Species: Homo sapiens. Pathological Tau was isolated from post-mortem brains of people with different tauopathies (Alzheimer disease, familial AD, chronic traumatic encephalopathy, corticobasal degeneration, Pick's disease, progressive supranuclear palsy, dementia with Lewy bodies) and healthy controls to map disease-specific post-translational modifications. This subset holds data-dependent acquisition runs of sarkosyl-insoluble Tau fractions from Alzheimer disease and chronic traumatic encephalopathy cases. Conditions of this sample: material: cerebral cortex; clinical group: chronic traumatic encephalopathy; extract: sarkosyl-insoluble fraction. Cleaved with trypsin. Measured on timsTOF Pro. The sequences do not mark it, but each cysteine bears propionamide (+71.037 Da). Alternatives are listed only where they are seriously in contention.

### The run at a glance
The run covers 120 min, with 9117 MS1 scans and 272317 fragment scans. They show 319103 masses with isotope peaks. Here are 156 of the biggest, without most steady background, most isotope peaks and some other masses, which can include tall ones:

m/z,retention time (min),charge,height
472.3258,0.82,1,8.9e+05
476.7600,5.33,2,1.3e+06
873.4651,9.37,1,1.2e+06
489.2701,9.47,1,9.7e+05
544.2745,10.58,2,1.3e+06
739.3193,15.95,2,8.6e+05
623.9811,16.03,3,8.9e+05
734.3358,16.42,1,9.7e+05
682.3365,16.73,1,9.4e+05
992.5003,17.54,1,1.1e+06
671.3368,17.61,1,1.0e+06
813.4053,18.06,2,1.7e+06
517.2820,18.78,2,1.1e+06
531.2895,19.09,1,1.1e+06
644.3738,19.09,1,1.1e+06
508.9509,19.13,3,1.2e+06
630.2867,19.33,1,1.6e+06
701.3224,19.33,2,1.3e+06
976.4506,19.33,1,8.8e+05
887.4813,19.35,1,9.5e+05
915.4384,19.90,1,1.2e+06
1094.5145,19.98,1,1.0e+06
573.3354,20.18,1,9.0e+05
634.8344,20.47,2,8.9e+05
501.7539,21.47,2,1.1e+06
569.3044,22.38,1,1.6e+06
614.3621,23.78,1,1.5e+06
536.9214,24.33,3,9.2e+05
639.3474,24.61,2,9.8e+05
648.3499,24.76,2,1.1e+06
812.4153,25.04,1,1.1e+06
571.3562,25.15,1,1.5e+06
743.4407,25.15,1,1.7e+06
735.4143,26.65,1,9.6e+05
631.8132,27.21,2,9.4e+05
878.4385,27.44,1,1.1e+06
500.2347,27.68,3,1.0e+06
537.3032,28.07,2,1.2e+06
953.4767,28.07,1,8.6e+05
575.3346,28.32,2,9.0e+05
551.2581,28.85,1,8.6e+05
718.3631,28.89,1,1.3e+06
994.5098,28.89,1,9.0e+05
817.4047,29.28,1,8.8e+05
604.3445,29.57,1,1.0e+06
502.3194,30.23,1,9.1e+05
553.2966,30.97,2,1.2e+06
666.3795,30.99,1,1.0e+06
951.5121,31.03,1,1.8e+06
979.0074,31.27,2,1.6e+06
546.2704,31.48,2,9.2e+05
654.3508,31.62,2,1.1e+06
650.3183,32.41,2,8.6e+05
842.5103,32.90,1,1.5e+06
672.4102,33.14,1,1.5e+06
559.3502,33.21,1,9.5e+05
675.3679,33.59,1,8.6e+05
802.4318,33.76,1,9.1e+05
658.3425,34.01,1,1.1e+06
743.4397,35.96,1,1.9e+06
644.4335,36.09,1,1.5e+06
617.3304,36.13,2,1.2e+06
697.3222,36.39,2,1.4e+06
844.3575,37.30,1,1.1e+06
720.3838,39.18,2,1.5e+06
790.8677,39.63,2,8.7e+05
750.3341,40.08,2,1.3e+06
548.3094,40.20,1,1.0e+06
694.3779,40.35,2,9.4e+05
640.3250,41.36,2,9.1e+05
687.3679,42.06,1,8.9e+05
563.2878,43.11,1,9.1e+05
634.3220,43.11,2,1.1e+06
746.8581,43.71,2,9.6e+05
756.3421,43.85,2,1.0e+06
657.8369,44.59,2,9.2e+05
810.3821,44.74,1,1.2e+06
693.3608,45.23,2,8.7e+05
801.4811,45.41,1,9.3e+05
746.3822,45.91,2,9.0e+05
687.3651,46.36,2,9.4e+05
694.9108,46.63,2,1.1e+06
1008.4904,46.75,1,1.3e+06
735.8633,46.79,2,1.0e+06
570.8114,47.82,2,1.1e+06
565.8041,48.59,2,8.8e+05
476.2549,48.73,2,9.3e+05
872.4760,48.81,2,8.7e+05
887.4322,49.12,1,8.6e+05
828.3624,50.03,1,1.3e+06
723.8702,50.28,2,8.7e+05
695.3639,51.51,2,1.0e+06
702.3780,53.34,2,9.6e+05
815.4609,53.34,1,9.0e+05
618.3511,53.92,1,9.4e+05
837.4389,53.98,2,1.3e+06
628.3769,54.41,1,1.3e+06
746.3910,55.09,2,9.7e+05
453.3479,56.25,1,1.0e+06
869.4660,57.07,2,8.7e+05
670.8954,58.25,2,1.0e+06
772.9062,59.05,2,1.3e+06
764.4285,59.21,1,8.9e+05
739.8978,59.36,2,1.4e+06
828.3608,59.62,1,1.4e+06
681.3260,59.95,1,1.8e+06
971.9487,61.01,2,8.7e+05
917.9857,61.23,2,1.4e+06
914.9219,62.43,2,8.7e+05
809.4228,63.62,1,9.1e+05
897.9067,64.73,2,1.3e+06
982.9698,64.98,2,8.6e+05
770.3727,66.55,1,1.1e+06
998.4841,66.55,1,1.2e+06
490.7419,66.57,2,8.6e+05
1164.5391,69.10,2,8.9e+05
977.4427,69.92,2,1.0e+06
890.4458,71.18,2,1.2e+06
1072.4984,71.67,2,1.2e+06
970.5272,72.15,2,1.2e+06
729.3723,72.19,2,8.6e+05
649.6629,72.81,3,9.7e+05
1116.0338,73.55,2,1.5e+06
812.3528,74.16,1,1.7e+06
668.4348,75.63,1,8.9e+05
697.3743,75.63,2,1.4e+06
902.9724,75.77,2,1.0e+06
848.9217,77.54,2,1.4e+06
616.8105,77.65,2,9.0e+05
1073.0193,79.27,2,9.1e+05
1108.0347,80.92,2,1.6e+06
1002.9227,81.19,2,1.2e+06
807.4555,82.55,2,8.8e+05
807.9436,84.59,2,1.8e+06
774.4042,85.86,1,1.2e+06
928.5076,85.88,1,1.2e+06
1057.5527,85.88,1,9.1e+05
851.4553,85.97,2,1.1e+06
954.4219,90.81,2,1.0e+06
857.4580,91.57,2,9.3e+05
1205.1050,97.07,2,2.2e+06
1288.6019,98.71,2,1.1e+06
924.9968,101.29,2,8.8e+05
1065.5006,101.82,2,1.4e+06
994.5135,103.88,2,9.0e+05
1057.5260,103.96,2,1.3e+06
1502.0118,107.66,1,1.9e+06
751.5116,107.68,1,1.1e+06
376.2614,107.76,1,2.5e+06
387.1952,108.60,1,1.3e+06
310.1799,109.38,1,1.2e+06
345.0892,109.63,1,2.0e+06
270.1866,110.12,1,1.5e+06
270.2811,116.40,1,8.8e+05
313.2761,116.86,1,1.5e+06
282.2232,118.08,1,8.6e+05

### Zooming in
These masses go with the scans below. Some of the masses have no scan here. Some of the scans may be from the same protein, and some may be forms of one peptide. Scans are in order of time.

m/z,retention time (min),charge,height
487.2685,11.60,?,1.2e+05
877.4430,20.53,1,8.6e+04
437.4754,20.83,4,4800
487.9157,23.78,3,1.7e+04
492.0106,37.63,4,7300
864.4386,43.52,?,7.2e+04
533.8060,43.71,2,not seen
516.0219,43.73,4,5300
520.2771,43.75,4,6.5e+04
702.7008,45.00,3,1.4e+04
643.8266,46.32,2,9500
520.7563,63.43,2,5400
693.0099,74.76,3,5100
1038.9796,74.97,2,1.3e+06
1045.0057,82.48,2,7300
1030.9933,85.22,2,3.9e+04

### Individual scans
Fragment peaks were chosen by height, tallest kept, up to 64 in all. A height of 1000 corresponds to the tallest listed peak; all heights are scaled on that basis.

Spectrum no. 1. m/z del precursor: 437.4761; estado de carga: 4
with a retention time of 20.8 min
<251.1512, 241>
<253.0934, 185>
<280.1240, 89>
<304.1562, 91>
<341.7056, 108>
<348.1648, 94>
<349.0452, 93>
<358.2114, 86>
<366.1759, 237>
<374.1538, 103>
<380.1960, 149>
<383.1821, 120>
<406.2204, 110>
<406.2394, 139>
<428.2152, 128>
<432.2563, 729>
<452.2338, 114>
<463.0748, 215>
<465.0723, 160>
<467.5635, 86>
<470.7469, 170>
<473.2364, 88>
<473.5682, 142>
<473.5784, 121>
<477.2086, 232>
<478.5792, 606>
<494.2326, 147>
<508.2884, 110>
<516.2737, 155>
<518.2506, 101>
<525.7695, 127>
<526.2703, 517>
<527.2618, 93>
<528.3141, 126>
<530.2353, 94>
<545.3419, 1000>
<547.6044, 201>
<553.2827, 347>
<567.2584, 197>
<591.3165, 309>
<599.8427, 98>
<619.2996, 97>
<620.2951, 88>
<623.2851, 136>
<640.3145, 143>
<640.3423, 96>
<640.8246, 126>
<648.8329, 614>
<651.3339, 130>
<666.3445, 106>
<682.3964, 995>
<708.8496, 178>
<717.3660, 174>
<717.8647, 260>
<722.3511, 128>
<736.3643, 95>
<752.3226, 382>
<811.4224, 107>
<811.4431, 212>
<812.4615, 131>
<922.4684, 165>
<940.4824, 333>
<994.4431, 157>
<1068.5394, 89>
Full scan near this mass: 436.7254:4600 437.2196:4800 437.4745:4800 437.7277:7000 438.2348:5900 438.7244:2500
Proposed peptide: AEIHDLQEEHIKER
Confidence: 99%
Also possible: -
Source protein: Kinesin-like protein KIF3B (KIF3B, O15066)
Ions assigned: 251.1512: int IH; 253.0934: int HD; 304.1562: y2; 341.7056: y5++; 366.1759: int IHD; 380.1960: int EIH; 406.2204: y6++; 432.2563: y3; 470.7469: y7++; 478.5792: y11+++; 494.2326: int HDLQ; 508.2884: int EHIK; 516.2737: y12+++; 525.7695: y8-H2O++; 526.2703: y8-NH3++; 528.3141: y4-NH3; 545.3419: y4; 591.3165: y9++; 640.3145: y10-NH3++; 648.8329: y10++; 682.3964: y5; 708.8496: y11-NH3++; 717.3660: y11++; 717.8647: y11++ isotope; 722.3511: b12++; 811.4431: y6; 922.4684: y7-H2O; 940.4824: y7; 1068.5394: y8

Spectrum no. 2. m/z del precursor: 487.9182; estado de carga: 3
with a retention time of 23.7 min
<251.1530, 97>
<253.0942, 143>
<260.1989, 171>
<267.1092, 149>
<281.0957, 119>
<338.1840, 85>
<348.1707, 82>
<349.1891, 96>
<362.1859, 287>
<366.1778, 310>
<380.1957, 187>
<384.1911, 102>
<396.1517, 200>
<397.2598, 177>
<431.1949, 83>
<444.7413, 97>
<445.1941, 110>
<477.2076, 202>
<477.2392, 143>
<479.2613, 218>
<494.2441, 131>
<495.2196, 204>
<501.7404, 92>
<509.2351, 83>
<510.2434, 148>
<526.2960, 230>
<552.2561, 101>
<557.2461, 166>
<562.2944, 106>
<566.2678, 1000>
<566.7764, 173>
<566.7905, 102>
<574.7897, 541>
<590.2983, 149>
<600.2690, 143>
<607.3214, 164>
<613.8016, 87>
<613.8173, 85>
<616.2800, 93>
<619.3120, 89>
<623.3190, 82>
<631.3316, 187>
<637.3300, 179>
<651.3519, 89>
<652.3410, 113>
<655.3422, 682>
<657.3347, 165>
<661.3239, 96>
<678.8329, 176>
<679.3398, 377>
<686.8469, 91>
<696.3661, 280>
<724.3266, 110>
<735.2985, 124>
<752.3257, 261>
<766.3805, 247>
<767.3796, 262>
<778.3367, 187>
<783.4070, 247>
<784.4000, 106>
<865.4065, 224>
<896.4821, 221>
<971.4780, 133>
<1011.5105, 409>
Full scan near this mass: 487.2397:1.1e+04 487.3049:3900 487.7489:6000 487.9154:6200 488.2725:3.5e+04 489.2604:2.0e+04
Compared with scan 1, the neutral mass is about 285.14 Da lighter. Shifted by that mass: that scan's y4 to 260.1989 (y2 here), y5 to 397.2598 (y3 here), y6 to 526.2960 (y4 here), y7 to 655.3422 (y5 here), y8 to 783.4070 (y6 here).
Proposed peptide: AEIHDLQEEHIK
Confidence: 99%
Also possible: -
Source protein: Kinesin-like protein KIF3B (KIF3B, O15066)
Ions assigned: 251.1530: int IH; 253.0942: int HD; 260.1989: y2; 267.1092: int EH; 362.1859: int EIH-H2O; 366.1778: int IHD; 380.1957: int EIH; 396.1517: int EEH; 397.2598: y3; 479.2613: int IHDL; 495.2196: int EIHD; 509.2351: int EEHI; 526.2960: y4; 566.2678: b5; 574.7897: y9++; 631.3316: y10++; 637.3300: y5-H2O; 651.3519: a6; 655.3422: y5; 661.3239: b6-H2O; 679.3398: b6; 686.8469: y11-H2O++; 766.3805: y6-NH3; 783.4070: y6; 896.4821: y7; 1011.5105: y8

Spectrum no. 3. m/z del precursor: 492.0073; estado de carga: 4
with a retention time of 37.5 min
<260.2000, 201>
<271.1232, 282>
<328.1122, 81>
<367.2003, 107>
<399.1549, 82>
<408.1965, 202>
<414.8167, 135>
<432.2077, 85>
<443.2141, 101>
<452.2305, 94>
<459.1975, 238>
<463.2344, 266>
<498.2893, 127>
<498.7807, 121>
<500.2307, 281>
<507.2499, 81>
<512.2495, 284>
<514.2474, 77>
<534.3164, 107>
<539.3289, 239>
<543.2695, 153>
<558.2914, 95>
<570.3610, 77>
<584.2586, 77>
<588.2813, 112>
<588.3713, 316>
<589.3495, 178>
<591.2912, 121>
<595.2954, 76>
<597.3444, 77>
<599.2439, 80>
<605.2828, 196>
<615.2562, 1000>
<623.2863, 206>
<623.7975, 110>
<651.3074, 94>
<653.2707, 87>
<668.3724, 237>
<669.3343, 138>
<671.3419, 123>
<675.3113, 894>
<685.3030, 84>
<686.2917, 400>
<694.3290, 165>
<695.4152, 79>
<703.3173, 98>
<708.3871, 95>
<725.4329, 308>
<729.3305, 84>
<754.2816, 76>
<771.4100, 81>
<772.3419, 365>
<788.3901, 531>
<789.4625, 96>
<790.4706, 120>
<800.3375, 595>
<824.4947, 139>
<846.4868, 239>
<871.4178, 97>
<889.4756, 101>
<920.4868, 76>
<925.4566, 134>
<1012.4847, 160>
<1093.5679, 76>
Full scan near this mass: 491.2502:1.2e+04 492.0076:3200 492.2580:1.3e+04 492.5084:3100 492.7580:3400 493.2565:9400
Proposed peptide: MRPDDANVAGNVHGGTILK
Confidence: 99%
Also possible: -
Source protein: Cytosolic acyl coenzyme A thioester hydrolase (ACOT7, O00154)
Ions assigned: 260.2000: y2; 271.1232: b2-NH3; 328.1122: int PDD; 399.1549: int PDDA; 498.2893: y10++; 500.2307: b4; 570.3610: y6-H2O; 588.3713: y6; 615.2562: b5; 686.2917: b6; 725.4329: y7; 772.3419: a7; 800.3375: b7; 824.4947: y8

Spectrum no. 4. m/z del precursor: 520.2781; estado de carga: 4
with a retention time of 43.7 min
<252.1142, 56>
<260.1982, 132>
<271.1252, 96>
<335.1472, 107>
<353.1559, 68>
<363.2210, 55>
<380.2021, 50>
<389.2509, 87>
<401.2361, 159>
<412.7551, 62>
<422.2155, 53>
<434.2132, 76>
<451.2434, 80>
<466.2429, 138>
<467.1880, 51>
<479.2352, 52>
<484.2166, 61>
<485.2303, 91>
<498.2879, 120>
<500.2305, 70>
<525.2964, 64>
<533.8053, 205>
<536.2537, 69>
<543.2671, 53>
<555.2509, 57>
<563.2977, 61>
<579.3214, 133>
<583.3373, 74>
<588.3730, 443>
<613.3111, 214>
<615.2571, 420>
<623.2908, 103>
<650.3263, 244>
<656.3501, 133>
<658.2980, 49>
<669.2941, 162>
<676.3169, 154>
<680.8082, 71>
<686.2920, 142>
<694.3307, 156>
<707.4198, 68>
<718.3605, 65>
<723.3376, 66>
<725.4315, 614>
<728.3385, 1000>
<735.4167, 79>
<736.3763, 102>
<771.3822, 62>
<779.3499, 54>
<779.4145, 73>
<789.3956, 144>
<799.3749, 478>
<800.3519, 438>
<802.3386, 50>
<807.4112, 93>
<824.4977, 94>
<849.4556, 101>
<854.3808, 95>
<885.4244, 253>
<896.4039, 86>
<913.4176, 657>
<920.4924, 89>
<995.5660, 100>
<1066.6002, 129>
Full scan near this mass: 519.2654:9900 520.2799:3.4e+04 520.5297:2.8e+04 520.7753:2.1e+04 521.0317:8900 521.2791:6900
Compared with scan 3, the neutral mass is about 113.08 Da heavier. The peaks in common include scan 3's y2, y6, y7 and y8. Moved by the same mass: that scan's b4 to 613.3111 (b5 here), b5 to 728.3385 (b6 here), b6 to 799.3749 (b7 here), b7 to 913.4176 (b8 here).
Proposed peptide: IMRPDDANVAGNVHGGTILK
Confidence: 99%
Also possible: -
Source protein: Cytosolic acyl coenzyme A thioester hydrolase (ACOT7, O00154)
Ions assigned: 260.1982: y2; 353.1559: int HGGT; 363.2210: y7++; 401.2361: b3; 412.7551: y8++; 484.2166: int RPDD; 498.2879: b4; 500.2305: int MRPD; 525.2964: y11-NH3++; 533.8053: y11++; 583.3373: y12++; 588.3730: y6; 613.3111: b5; 707.4198: y7-H2O; 725.4315: y7; 728.3385: b6; 771.3822: a7; 799.3749: b7; 824.4977: y8; 885.4244: a8; 896.4039: b8-NH3; 913.4176: b8; 995.5660: y10; 1066.6002: y11

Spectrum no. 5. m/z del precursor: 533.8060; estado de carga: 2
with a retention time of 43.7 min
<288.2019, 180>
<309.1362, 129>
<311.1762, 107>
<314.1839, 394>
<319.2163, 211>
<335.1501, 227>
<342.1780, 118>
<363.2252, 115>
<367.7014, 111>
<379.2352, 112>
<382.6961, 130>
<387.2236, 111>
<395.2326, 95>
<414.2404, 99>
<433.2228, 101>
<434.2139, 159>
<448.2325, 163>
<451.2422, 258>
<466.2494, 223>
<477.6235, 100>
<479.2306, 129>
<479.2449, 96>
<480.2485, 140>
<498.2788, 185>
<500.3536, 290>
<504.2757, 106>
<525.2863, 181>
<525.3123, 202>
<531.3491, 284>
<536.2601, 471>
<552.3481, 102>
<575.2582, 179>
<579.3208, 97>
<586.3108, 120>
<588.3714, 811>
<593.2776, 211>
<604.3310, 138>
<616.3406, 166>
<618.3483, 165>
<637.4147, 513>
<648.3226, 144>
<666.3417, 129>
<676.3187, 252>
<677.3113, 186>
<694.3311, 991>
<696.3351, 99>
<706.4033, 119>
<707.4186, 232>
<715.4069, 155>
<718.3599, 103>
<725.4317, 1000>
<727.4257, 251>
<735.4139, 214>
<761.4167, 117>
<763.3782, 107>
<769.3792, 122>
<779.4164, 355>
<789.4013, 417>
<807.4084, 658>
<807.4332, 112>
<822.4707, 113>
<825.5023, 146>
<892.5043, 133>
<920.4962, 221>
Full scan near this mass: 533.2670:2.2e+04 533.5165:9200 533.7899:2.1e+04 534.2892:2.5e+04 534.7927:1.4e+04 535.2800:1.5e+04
Against scan 3, this peptide measures about 898.40 Da lighter. The peaks in common include that scan's y6, y7 and y10++.
Proposed peptide: AGNVHGGTILK
Confidence: 99%
Also possible: -
Source protein: Cytosolic acyl coenzyme A thioester hydrolase (ACOT7, O00154)
Ions assigned: 314.1839: a4; 342.1780: b4; 363.2252: y7++; 451.2422: a5; 479.2306: b5; 498.2788: y10++; 525.2863: precursor-NH3++; 531.3491: y5; 536.2601: b6; 575.2582: b7-H2O; 588.3714: y6; 593.2776: b7; 676.3187: b8-H2O; 677.3113: b8-NH3; 694.3311: b8; 707.4186: y7-H2O; 725.4317: y7; 779.4164: a9; 789.4013: b9-H2O; 807.4084: b9; 892.5043: a10; 920.4962: b10

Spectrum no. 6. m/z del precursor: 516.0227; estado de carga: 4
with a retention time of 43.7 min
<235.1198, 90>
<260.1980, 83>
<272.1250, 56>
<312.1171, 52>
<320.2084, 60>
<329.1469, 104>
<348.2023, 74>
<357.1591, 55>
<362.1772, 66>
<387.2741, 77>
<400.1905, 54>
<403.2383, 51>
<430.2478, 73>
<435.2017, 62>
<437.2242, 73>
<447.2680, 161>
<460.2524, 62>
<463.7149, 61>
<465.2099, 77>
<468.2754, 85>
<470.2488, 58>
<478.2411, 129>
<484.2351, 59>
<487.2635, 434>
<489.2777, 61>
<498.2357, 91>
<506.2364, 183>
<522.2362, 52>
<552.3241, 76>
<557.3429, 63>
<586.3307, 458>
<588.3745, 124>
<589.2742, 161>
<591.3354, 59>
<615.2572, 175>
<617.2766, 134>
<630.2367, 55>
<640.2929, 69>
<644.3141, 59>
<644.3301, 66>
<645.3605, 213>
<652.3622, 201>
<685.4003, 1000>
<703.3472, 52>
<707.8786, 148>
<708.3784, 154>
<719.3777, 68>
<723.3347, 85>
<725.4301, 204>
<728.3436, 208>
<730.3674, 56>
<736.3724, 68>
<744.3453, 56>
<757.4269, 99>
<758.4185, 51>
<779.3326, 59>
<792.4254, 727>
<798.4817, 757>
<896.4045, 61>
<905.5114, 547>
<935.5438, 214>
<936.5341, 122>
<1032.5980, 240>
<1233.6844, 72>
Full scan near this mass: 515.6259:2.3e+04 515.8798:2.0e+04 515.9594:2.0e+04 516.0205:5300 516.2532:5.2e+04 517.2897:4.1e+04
Proposed peptide: IMRPDDAN(-nh3)VAGNVHGGTILK
Confidence: 35%
Also possible: another sequence or form (65%)
Source protein: Cytosolic acyl coenzyme A thioester hydrolase (ACOT7, O00154), if the peptide is right
Ions assigned: 260.1980: y2; 400.1905: b7++; 489.2777: y10-H2O++; 498.2357: b9++; 588.3745: y6; 725.4301: y7; 728.3436: b6; 896.4045: b8

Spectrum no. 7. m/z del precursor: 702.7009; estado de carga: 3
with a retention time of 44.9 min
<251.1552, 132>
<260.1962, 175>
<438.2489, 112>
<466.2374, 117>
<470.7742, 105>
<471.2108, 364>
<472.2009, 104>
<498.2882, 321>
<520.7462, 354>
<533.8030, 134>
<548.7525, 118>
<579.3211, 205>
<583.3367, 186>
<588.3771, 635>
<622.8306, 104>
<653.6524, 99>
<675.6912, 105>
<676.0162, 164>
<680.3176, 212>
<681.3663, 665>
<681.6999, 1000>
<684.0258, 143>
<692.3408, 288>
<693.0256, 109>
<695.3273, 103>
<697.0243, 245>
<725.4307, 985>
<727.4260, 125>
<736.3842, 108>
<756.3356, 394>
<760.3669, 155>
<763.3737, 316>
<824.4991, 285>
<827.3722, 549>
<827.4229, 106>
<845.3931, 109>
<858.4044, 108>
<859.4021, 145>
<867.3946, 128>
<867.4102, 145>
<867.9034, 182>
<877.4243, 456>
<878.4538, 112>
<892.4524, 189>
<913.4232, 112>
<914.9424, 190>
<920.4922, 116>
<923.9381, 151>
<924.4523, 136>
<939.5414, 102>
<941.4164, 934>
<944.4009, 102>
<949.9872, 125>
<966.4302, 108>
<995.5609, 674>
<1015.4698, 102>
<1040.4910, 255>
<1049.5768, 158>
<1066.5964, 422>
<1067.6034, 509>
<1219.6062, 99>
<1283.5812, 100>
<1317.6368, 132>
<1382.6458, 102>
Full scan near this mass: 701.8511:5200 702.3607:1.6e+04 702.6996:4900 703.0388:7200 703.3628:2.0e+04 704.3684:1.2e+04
Against scan 4, this peptide measures about 28.00 Da heavier. The peaks in common include scan 4's y2, y6, y7, y8, y10, y11, y11++ and y12++. Shifted by that mass: that scan's b6 to 756.3356, b7 to 827.3722, b8 to 941.4164.
Proposed peptide: (fo)-IMRPDDANVAGNVHGGTILK
Confidence: 75%
Also possible: another sequence or form (25%)
Source protein: Cytosolic acyl coenzyme A thioester hydrolase (ACOT7, O00154), if the peptide is right
Ions assigned: 260.1962: y2; 471.2108: b8++; 498.2882: y10++; 520.7462: b9++; 533.8030: y11++; 583.3367: y12++; 588.3771: y6; 697.0243: precursor-NH3+++; 725.4307: y7; 756.3356: b6; 824.4991: y8; 827.3722: b7; 858.4044: b17-H2O++; 867.4102: b17++; 913.4232: a8; 914.9424: b18-H2O++; 923.9381: b18++; 941.4164: b8; 995.5609: y10; 1040.4910: b9; 1049.5768: y11-NH3; 1066.5964: y11; 1067.6034: y11 isotope

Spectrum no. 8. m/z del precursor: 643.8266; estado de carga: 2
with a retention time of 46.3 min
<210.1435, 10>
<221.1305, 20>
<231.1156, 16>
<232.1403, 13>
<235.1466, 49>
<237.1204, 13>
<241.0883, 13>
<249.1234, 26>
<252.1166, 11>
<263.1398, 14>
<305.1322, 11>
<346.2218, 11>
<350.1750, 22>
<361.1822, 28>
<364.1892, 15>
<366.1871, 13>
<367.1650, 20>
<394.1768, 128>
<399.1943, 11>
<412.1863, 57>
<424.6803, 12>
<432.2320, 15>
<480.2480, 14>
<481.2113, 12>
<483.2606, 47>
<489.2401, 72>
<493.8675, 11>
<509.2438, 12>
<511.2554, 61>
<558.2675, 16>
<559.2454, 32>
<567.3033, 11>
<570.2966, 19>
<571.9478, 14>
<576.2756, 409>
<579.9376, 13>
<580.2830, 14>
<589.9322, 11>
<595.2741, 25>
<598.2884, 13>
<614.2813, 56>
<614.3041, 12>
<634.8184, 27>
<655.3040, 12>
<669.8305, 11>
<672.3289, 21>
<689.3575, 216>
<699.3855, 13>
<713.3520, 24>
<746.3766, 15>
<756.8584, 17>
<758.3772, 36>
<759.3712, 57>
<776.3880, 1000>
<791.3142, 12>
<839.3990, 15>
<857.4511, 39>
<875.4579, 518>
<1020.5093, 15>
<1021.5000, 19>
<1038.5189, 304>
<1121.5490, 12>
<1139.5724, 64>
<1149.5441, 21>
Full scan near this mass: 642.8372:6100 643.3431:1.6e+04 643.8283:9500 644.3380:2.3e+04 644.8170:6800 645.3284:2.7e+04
Proposed peptide: FTYVSLSQEGR
Confidence: 99%
Also possible: -
Source protein: Cytosolic acyl coenzyme A thioester hydrolase (ACOT7, O00154)
Ions assigned: 221.1305: a2; 231.1156: b2-H2O; 232.1403: y2; 249.1234: b2; 263.1398: int YV; 361.1822: y3; 364.1892: int TYV; 394.1768: b3-H2O; 412.1863: b3; 483.2606: a4; 489.2401: y4; 511.2554: b4; 558.2675: y5-H2O; 559.2454: y5-NH3; 576.2756: y5; 580.2830: b5-H2O; 598.2884: b5; 634.8184: precursor-H2O++; 672.3289: y6-NH3; 689.3575: y6; 758.3772: y7-H2O; 759.3712: y7-NH3; 776.3880: y7; 857.4511: y8-H2O; 875.4579: y8; 1020.5093: y9-H2O; 1021.5000: y9-NH3; 1038.5189: y9; 1121.5490: y10-H2O; 1139.5724: y10

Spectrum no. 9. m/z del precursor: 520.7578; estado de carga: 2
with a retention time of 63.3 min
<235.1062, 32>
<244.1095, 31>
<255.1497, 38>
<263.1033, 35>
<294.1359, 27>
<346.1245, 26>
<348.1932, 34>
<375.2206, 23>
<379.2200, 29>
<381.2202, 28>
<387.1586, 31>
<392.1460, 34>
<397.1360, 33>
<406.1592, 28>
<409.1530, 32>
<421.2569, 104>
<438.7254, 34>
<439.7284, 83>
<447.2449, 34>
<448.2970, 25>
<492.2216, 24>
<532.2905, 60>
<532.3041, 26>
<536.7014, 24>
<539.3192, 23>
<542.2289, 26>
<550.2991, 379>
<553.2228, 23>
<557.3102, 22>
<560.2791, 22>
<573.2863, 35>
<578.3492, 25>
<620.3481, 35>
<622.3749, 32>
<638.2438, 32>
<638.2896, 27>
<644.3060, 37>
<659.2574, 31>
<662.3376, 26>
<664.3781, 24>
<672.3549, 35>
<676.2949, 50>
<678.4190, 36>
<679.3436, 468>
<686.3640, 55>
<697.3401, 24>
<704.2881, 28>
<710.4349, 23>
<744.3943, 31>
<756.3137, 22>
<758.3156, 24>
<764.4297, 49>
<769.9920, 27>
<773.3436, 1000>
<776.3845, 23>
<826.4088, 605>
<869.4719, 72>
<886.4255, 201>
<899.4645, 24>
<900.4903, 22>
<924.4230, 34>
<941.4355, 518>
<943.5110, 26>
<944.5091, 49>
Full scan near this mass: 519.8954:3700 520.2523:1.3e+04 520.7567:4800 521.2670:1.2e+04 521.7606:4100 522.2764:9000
Proposed peptide: VDFEEFVR
Confidence: 99%
Also possible: -
Source protein: Calcium-binding protein 1 (CABP1, Q9NZU7) (or a close relative)
Ions assigned: 235.1062: int DF-CO; 263.1033: int DF; 392.1460: int DFE; 406.1592: int FEE; 421.2569: y3; 532.2905: y4-H2O; 550.2991: y4; 679.3436: y5; 826.4088: y6; 924.4230: y7-NH3; 941.4355: y7

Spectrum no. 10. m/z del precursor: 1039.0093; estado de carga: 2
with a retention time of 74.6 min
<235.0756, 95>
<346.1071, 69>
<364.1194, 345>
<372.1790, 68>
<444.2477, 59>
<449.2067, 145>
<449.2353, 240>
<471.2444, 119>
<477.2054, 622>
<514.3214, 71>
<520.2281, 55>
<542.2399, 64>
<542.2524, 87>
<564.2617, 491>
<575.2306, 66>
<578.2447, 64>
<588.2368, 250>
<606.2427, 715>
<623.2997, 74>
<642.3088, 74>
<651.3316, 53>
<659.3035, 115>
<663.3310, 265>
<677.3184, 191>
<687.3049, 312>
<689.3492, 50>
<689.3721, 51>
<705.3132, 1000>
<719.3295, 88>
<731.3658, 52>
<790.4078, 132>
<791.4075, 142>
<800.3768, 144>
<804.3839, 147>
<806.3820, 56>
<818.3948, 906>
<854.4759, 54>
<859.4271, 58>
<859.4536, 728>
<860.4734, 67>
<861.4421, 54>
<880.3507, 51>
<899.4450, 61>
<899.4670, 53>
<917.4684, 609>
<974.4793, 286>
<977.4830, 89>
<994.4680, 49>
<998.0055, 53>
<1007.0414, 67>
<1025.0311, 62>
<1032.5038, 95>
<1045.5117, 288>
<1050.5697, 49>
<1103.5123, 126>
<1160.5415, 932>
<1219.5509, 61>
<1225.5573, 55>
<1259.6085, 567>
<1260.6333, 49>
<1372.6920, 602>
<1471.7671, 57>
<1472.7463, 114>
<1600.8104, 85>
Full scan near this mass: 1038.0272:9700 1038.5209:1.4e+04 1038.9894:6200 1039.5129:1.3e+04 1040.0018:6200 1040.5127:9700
Proposed peptide: SM(ox)EIEVLVDADPVVDSSQK
Confidence: 99%
Also possible: -
Source protein: Cytosolic acyl coenzyme A thioester hydrolase (ACOT7, O00154)
Ions assigned: 235.0756: b2; 346.1071: b3-H2O; 364.1194: b3; 372.1790: int EIE; 449.2067: a4; 449.2353: y4; 471.2444: int EIEV; 477.2054: b4; 564.2617: y5; 588.2368: b5-H2O; 606.2427: b5; 663.3310: y6; 677.3184: a6; 687.3049: b6-H2O; 705.3132: b6; 800.3768: b7-H2O; 818.3948: b7; 859.4536: y8; 899.4450: b8-H2O; 917.4684: b8; 974.4793: y9; 1032.5038: b9; 1045.5117: y10; 1103.5123: b10; 1160.5415: y11; 1259.6085: y12; 1372.6920: y13; 1471.7671: y14; 1600.8104: y15

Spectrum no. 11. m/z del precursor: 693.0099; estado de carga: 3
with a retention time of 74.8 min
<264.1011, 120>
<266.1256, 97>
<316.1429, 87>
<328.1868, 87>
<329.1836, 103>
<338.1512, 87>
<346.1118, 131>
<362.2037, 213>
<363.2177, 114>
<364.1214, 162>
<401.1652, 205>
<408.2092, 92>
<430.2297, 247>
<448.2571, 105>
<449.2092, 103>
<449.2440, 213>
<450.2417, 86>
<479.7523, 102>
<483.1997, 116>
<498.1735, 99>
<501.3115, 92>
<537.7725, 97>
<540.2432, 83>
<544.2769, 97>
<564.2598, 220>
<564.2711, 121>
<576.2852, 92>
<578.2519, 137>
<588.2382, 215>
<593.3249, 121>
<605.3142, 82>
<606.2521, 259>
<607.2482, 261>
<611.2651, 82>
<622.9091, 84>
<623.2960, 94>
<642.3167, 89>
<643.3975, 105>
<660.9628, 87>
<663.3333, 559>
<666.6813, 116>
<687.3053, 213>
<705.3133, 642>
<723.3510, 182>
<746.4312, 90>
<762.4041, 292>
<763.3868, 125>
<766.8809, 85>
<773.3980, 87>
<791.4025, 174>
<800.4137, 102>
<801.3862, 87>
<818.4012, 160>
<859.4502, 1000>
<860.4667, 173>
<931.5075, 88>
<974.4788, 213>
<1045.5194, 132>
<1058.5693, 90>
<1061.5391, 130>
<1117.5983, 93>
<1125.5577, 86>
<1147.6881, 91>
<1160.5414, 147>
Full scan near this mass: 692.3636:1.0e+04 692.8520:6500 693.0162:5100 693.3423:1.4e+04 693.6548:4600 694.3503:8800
Same neutral mass as scan 10, at another charge and at about the same time. The peaks in common include scan 10's b7, y4, y5, y6, y8, y9, y10 and y11.
Proposed peptide: SM(ox)EIEVLVDADPVVDSSQK
Confidence: 99%
Also possible: -
Source protein: Cytosolic acyl coenzyme A thioester hydrolase (ACOT7, O00154)
Ions assigned: 328.1868: int LVD; 346.1118: b3-H2O; 362.2037: y3; 364.1214: b3; 401.1652: int VDAD; 430.2297: y8++; 449.2440: y4; 564.2598: y5; 578.2519: a5; 588.2382: b5-H2O; 606.2521: b5; 663.3333: y6; 687.3053: b6-H2O; 705.3133: b6; 762.4041: y7; 818.4012: b7; 859.4502: y8; 974.4788: y9; 1045.5194: y10; 1160.5414: y11

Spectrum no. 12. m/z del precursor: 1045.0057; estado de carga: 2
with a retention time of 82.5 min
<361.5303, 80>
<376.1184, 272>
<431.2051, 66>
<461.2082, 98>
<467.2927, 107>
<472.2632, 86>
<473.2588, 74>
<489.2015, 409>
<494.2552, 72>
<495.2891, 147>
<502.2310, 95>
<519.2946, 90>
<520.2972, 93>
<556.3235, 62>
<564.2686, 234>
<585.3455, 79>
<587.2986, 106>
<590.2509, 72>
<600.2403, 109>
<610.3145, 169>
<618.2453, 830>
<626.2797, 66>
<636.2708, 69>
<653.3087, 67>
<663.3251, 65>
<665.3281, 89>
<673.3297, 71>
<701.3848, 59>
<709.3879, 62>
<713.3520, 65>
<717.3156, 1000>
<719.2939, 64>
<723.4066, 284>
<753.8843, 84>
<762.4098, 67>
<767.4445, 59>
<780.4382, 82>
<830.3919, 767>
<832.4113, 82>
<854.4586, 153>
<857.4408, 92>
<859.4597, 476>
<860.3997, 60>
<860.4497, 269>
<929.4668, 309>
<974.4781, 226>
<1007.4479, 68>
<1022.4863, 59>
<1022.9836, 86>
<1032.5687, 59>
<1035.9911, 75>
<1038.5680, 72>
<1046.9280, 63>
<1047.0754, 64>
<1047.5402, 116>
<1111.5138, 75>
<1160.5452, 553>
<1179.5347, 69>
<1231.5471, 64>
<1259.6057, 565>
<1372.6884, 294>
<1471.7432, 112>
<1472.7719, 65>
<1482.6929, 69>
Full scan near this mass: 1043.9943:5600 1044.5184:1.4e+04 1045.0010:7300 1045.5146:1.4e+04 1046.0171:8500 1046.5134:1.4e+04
Against scan 11, this peptide measures about 11.99 Da heavier. Shared peaks include that scan's y5, y6, y7, y8, y9 and y11. Shifted by that mass: that scan's b3 to 376.1184, b5 to 618.2453, b6 to 717.3156, b7 to 830.3919.
Proposed peptide: (fo)-SMEIEVLVDADPVVDSSQK
Confidence: 90%
Also possible: -
Source protein: Cytosolic acyl coenzyme A thioester hydrolase (ACOT7, O00154)
Ions assigned: 376.1184: b3; 461.2082: a4; 489.2015: b4; 564.2686: y5; 590.2509: a5; 600.2403: b5-H2O; 618.2453: b5; 663.3251: y6; 717.3156: b6; 762.4098: y7; 830.3919: b7; 857.4408: y16++; 859.4597: y8; 929.4668: b8; 974.4781: y9; 1035.9911: precursor-H2O++; 1160.5452: y11; 1259.6057: y12; 1372.6884: y13; 1471.7432: y14

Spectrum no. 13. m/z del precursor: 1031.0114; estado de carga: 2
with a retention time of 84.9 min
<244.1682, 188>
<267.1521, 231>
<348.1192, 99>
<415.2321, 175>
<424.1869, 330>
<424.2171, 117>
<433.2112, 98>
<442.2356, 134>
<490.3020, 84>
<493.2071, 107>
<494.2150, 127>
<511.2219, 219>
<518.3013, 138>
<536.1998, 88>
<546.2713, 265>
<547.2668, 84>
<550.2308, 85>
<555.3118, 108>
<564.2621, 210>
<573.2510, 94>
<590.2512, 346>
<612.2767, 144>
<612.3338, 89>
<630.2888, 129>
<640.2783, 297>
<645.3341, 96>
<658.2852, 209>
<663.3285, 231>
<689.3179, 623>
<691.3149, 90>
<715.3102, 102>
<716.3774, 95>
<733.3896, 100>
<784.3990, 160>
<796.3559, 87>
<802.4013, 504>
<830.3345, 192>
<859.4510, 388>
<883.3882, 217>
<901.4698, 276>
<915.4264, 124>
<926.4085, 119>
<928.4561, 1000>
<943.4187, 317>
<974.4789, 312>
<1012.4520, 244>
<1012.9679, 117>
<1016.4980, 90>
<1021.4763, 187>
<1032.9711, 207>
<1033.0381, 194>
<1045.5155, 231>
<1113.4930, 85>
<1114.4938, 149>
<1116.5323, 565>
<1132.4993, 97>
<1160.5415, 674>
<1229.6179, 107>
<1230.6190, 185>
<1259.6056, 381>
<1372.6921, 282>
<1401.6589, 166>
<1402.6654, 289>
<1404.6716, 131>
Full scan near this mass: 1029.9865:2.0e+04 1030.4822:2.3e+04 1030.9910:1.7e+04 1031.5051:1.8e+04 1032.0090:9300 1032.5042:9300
Compared with scan 10, this peptide measures about 16.00 Da lighter. Recurring here: that scan's y5, y6, y8, y9, y10, y11, y12 and y13. Shifted by that mass: scan 10's b3 to 348.1192, b5 to 590.2512, b6 to 689.3179, b7 to 802.4013, b8 to 901.4698.
Proposed peptide: SMEIEVLVDADPVVDSSQK
Confidence: 99%
Also possible: -
Source protein: Cytosolic acyl coenzyme A thioester hydrolase (ACOT7, O00154)
Ions assigned: 348.1192: b3; 564.2621: y5; 590.2512: b5; 663.3285: y6; 689.3179: b6; 802.4013: b7; 859.4510: y8; 901.4698: b8; 974.4789: y9; 1016.4980: b9; 1045.5155: y10; 1160.5415: y11; 1259.6056: y12; 1372.6921: y13

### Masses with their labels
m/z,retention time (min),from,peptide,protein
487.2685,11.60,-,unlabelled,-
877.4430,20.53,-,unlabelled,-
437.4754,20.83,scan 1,AEIHDLQEEHIKER,KIF3B
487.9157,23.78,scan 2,AEIHDLQEEHIK,KIF3B
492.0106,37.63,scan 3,MRPDDANVAGNVHGGTILK,ACOT7
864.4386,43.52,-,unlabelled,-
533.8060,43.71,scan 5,AGNVHGGTILK,ACOT7
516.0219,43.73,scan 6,IMRPDDAN(-nh3)VAGNVHGGTILK (only a guess),"ACOT7, if the peptide is right"
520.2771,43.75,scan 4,IMRPDDANVAGNVHGGTILK,ACOT7
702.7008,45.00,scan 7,(fo)-IMRPDDANVAGNVHGGTILK (uncertain),"ACOT7, if the peptide is right"
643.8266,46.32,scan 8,FTYVSLSQEGR,ACOT7
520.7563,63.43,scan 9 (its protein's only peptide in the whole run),VDFEEFVR,CABP1 (or a close relative) (rests on one peptide)
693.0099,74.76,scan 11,SM(ox)EIEVLVDADPVVDSSQK,ACOT7
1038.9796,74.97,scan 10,SM(ox)EIEVLVDADPVVDSSQK,ACOT7
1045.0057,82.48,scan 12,(fo)-SMEIEVLVDADPVVDSSQK,ACOT7
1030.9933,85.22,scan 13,SMEIEVLVDADPVVDSSQK,ACOT7

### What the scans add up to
- Scans 1 and 2: 2 peptides of Kinesin-like protein KIF3B (KIF3B, O15066). These scans cover residues 553-566 of its 747 residues.
- Scans 3, 4, 5, 8, 10, 11, 12 and 13: 5 peptides of Cytosolic acyl coenzyme A thioester hydrolase (ACOT7, O00154). These scans cover residues 59-78, 303-321 and 330-340 of its 380 residues. Scans 6 and 7 may belong here too.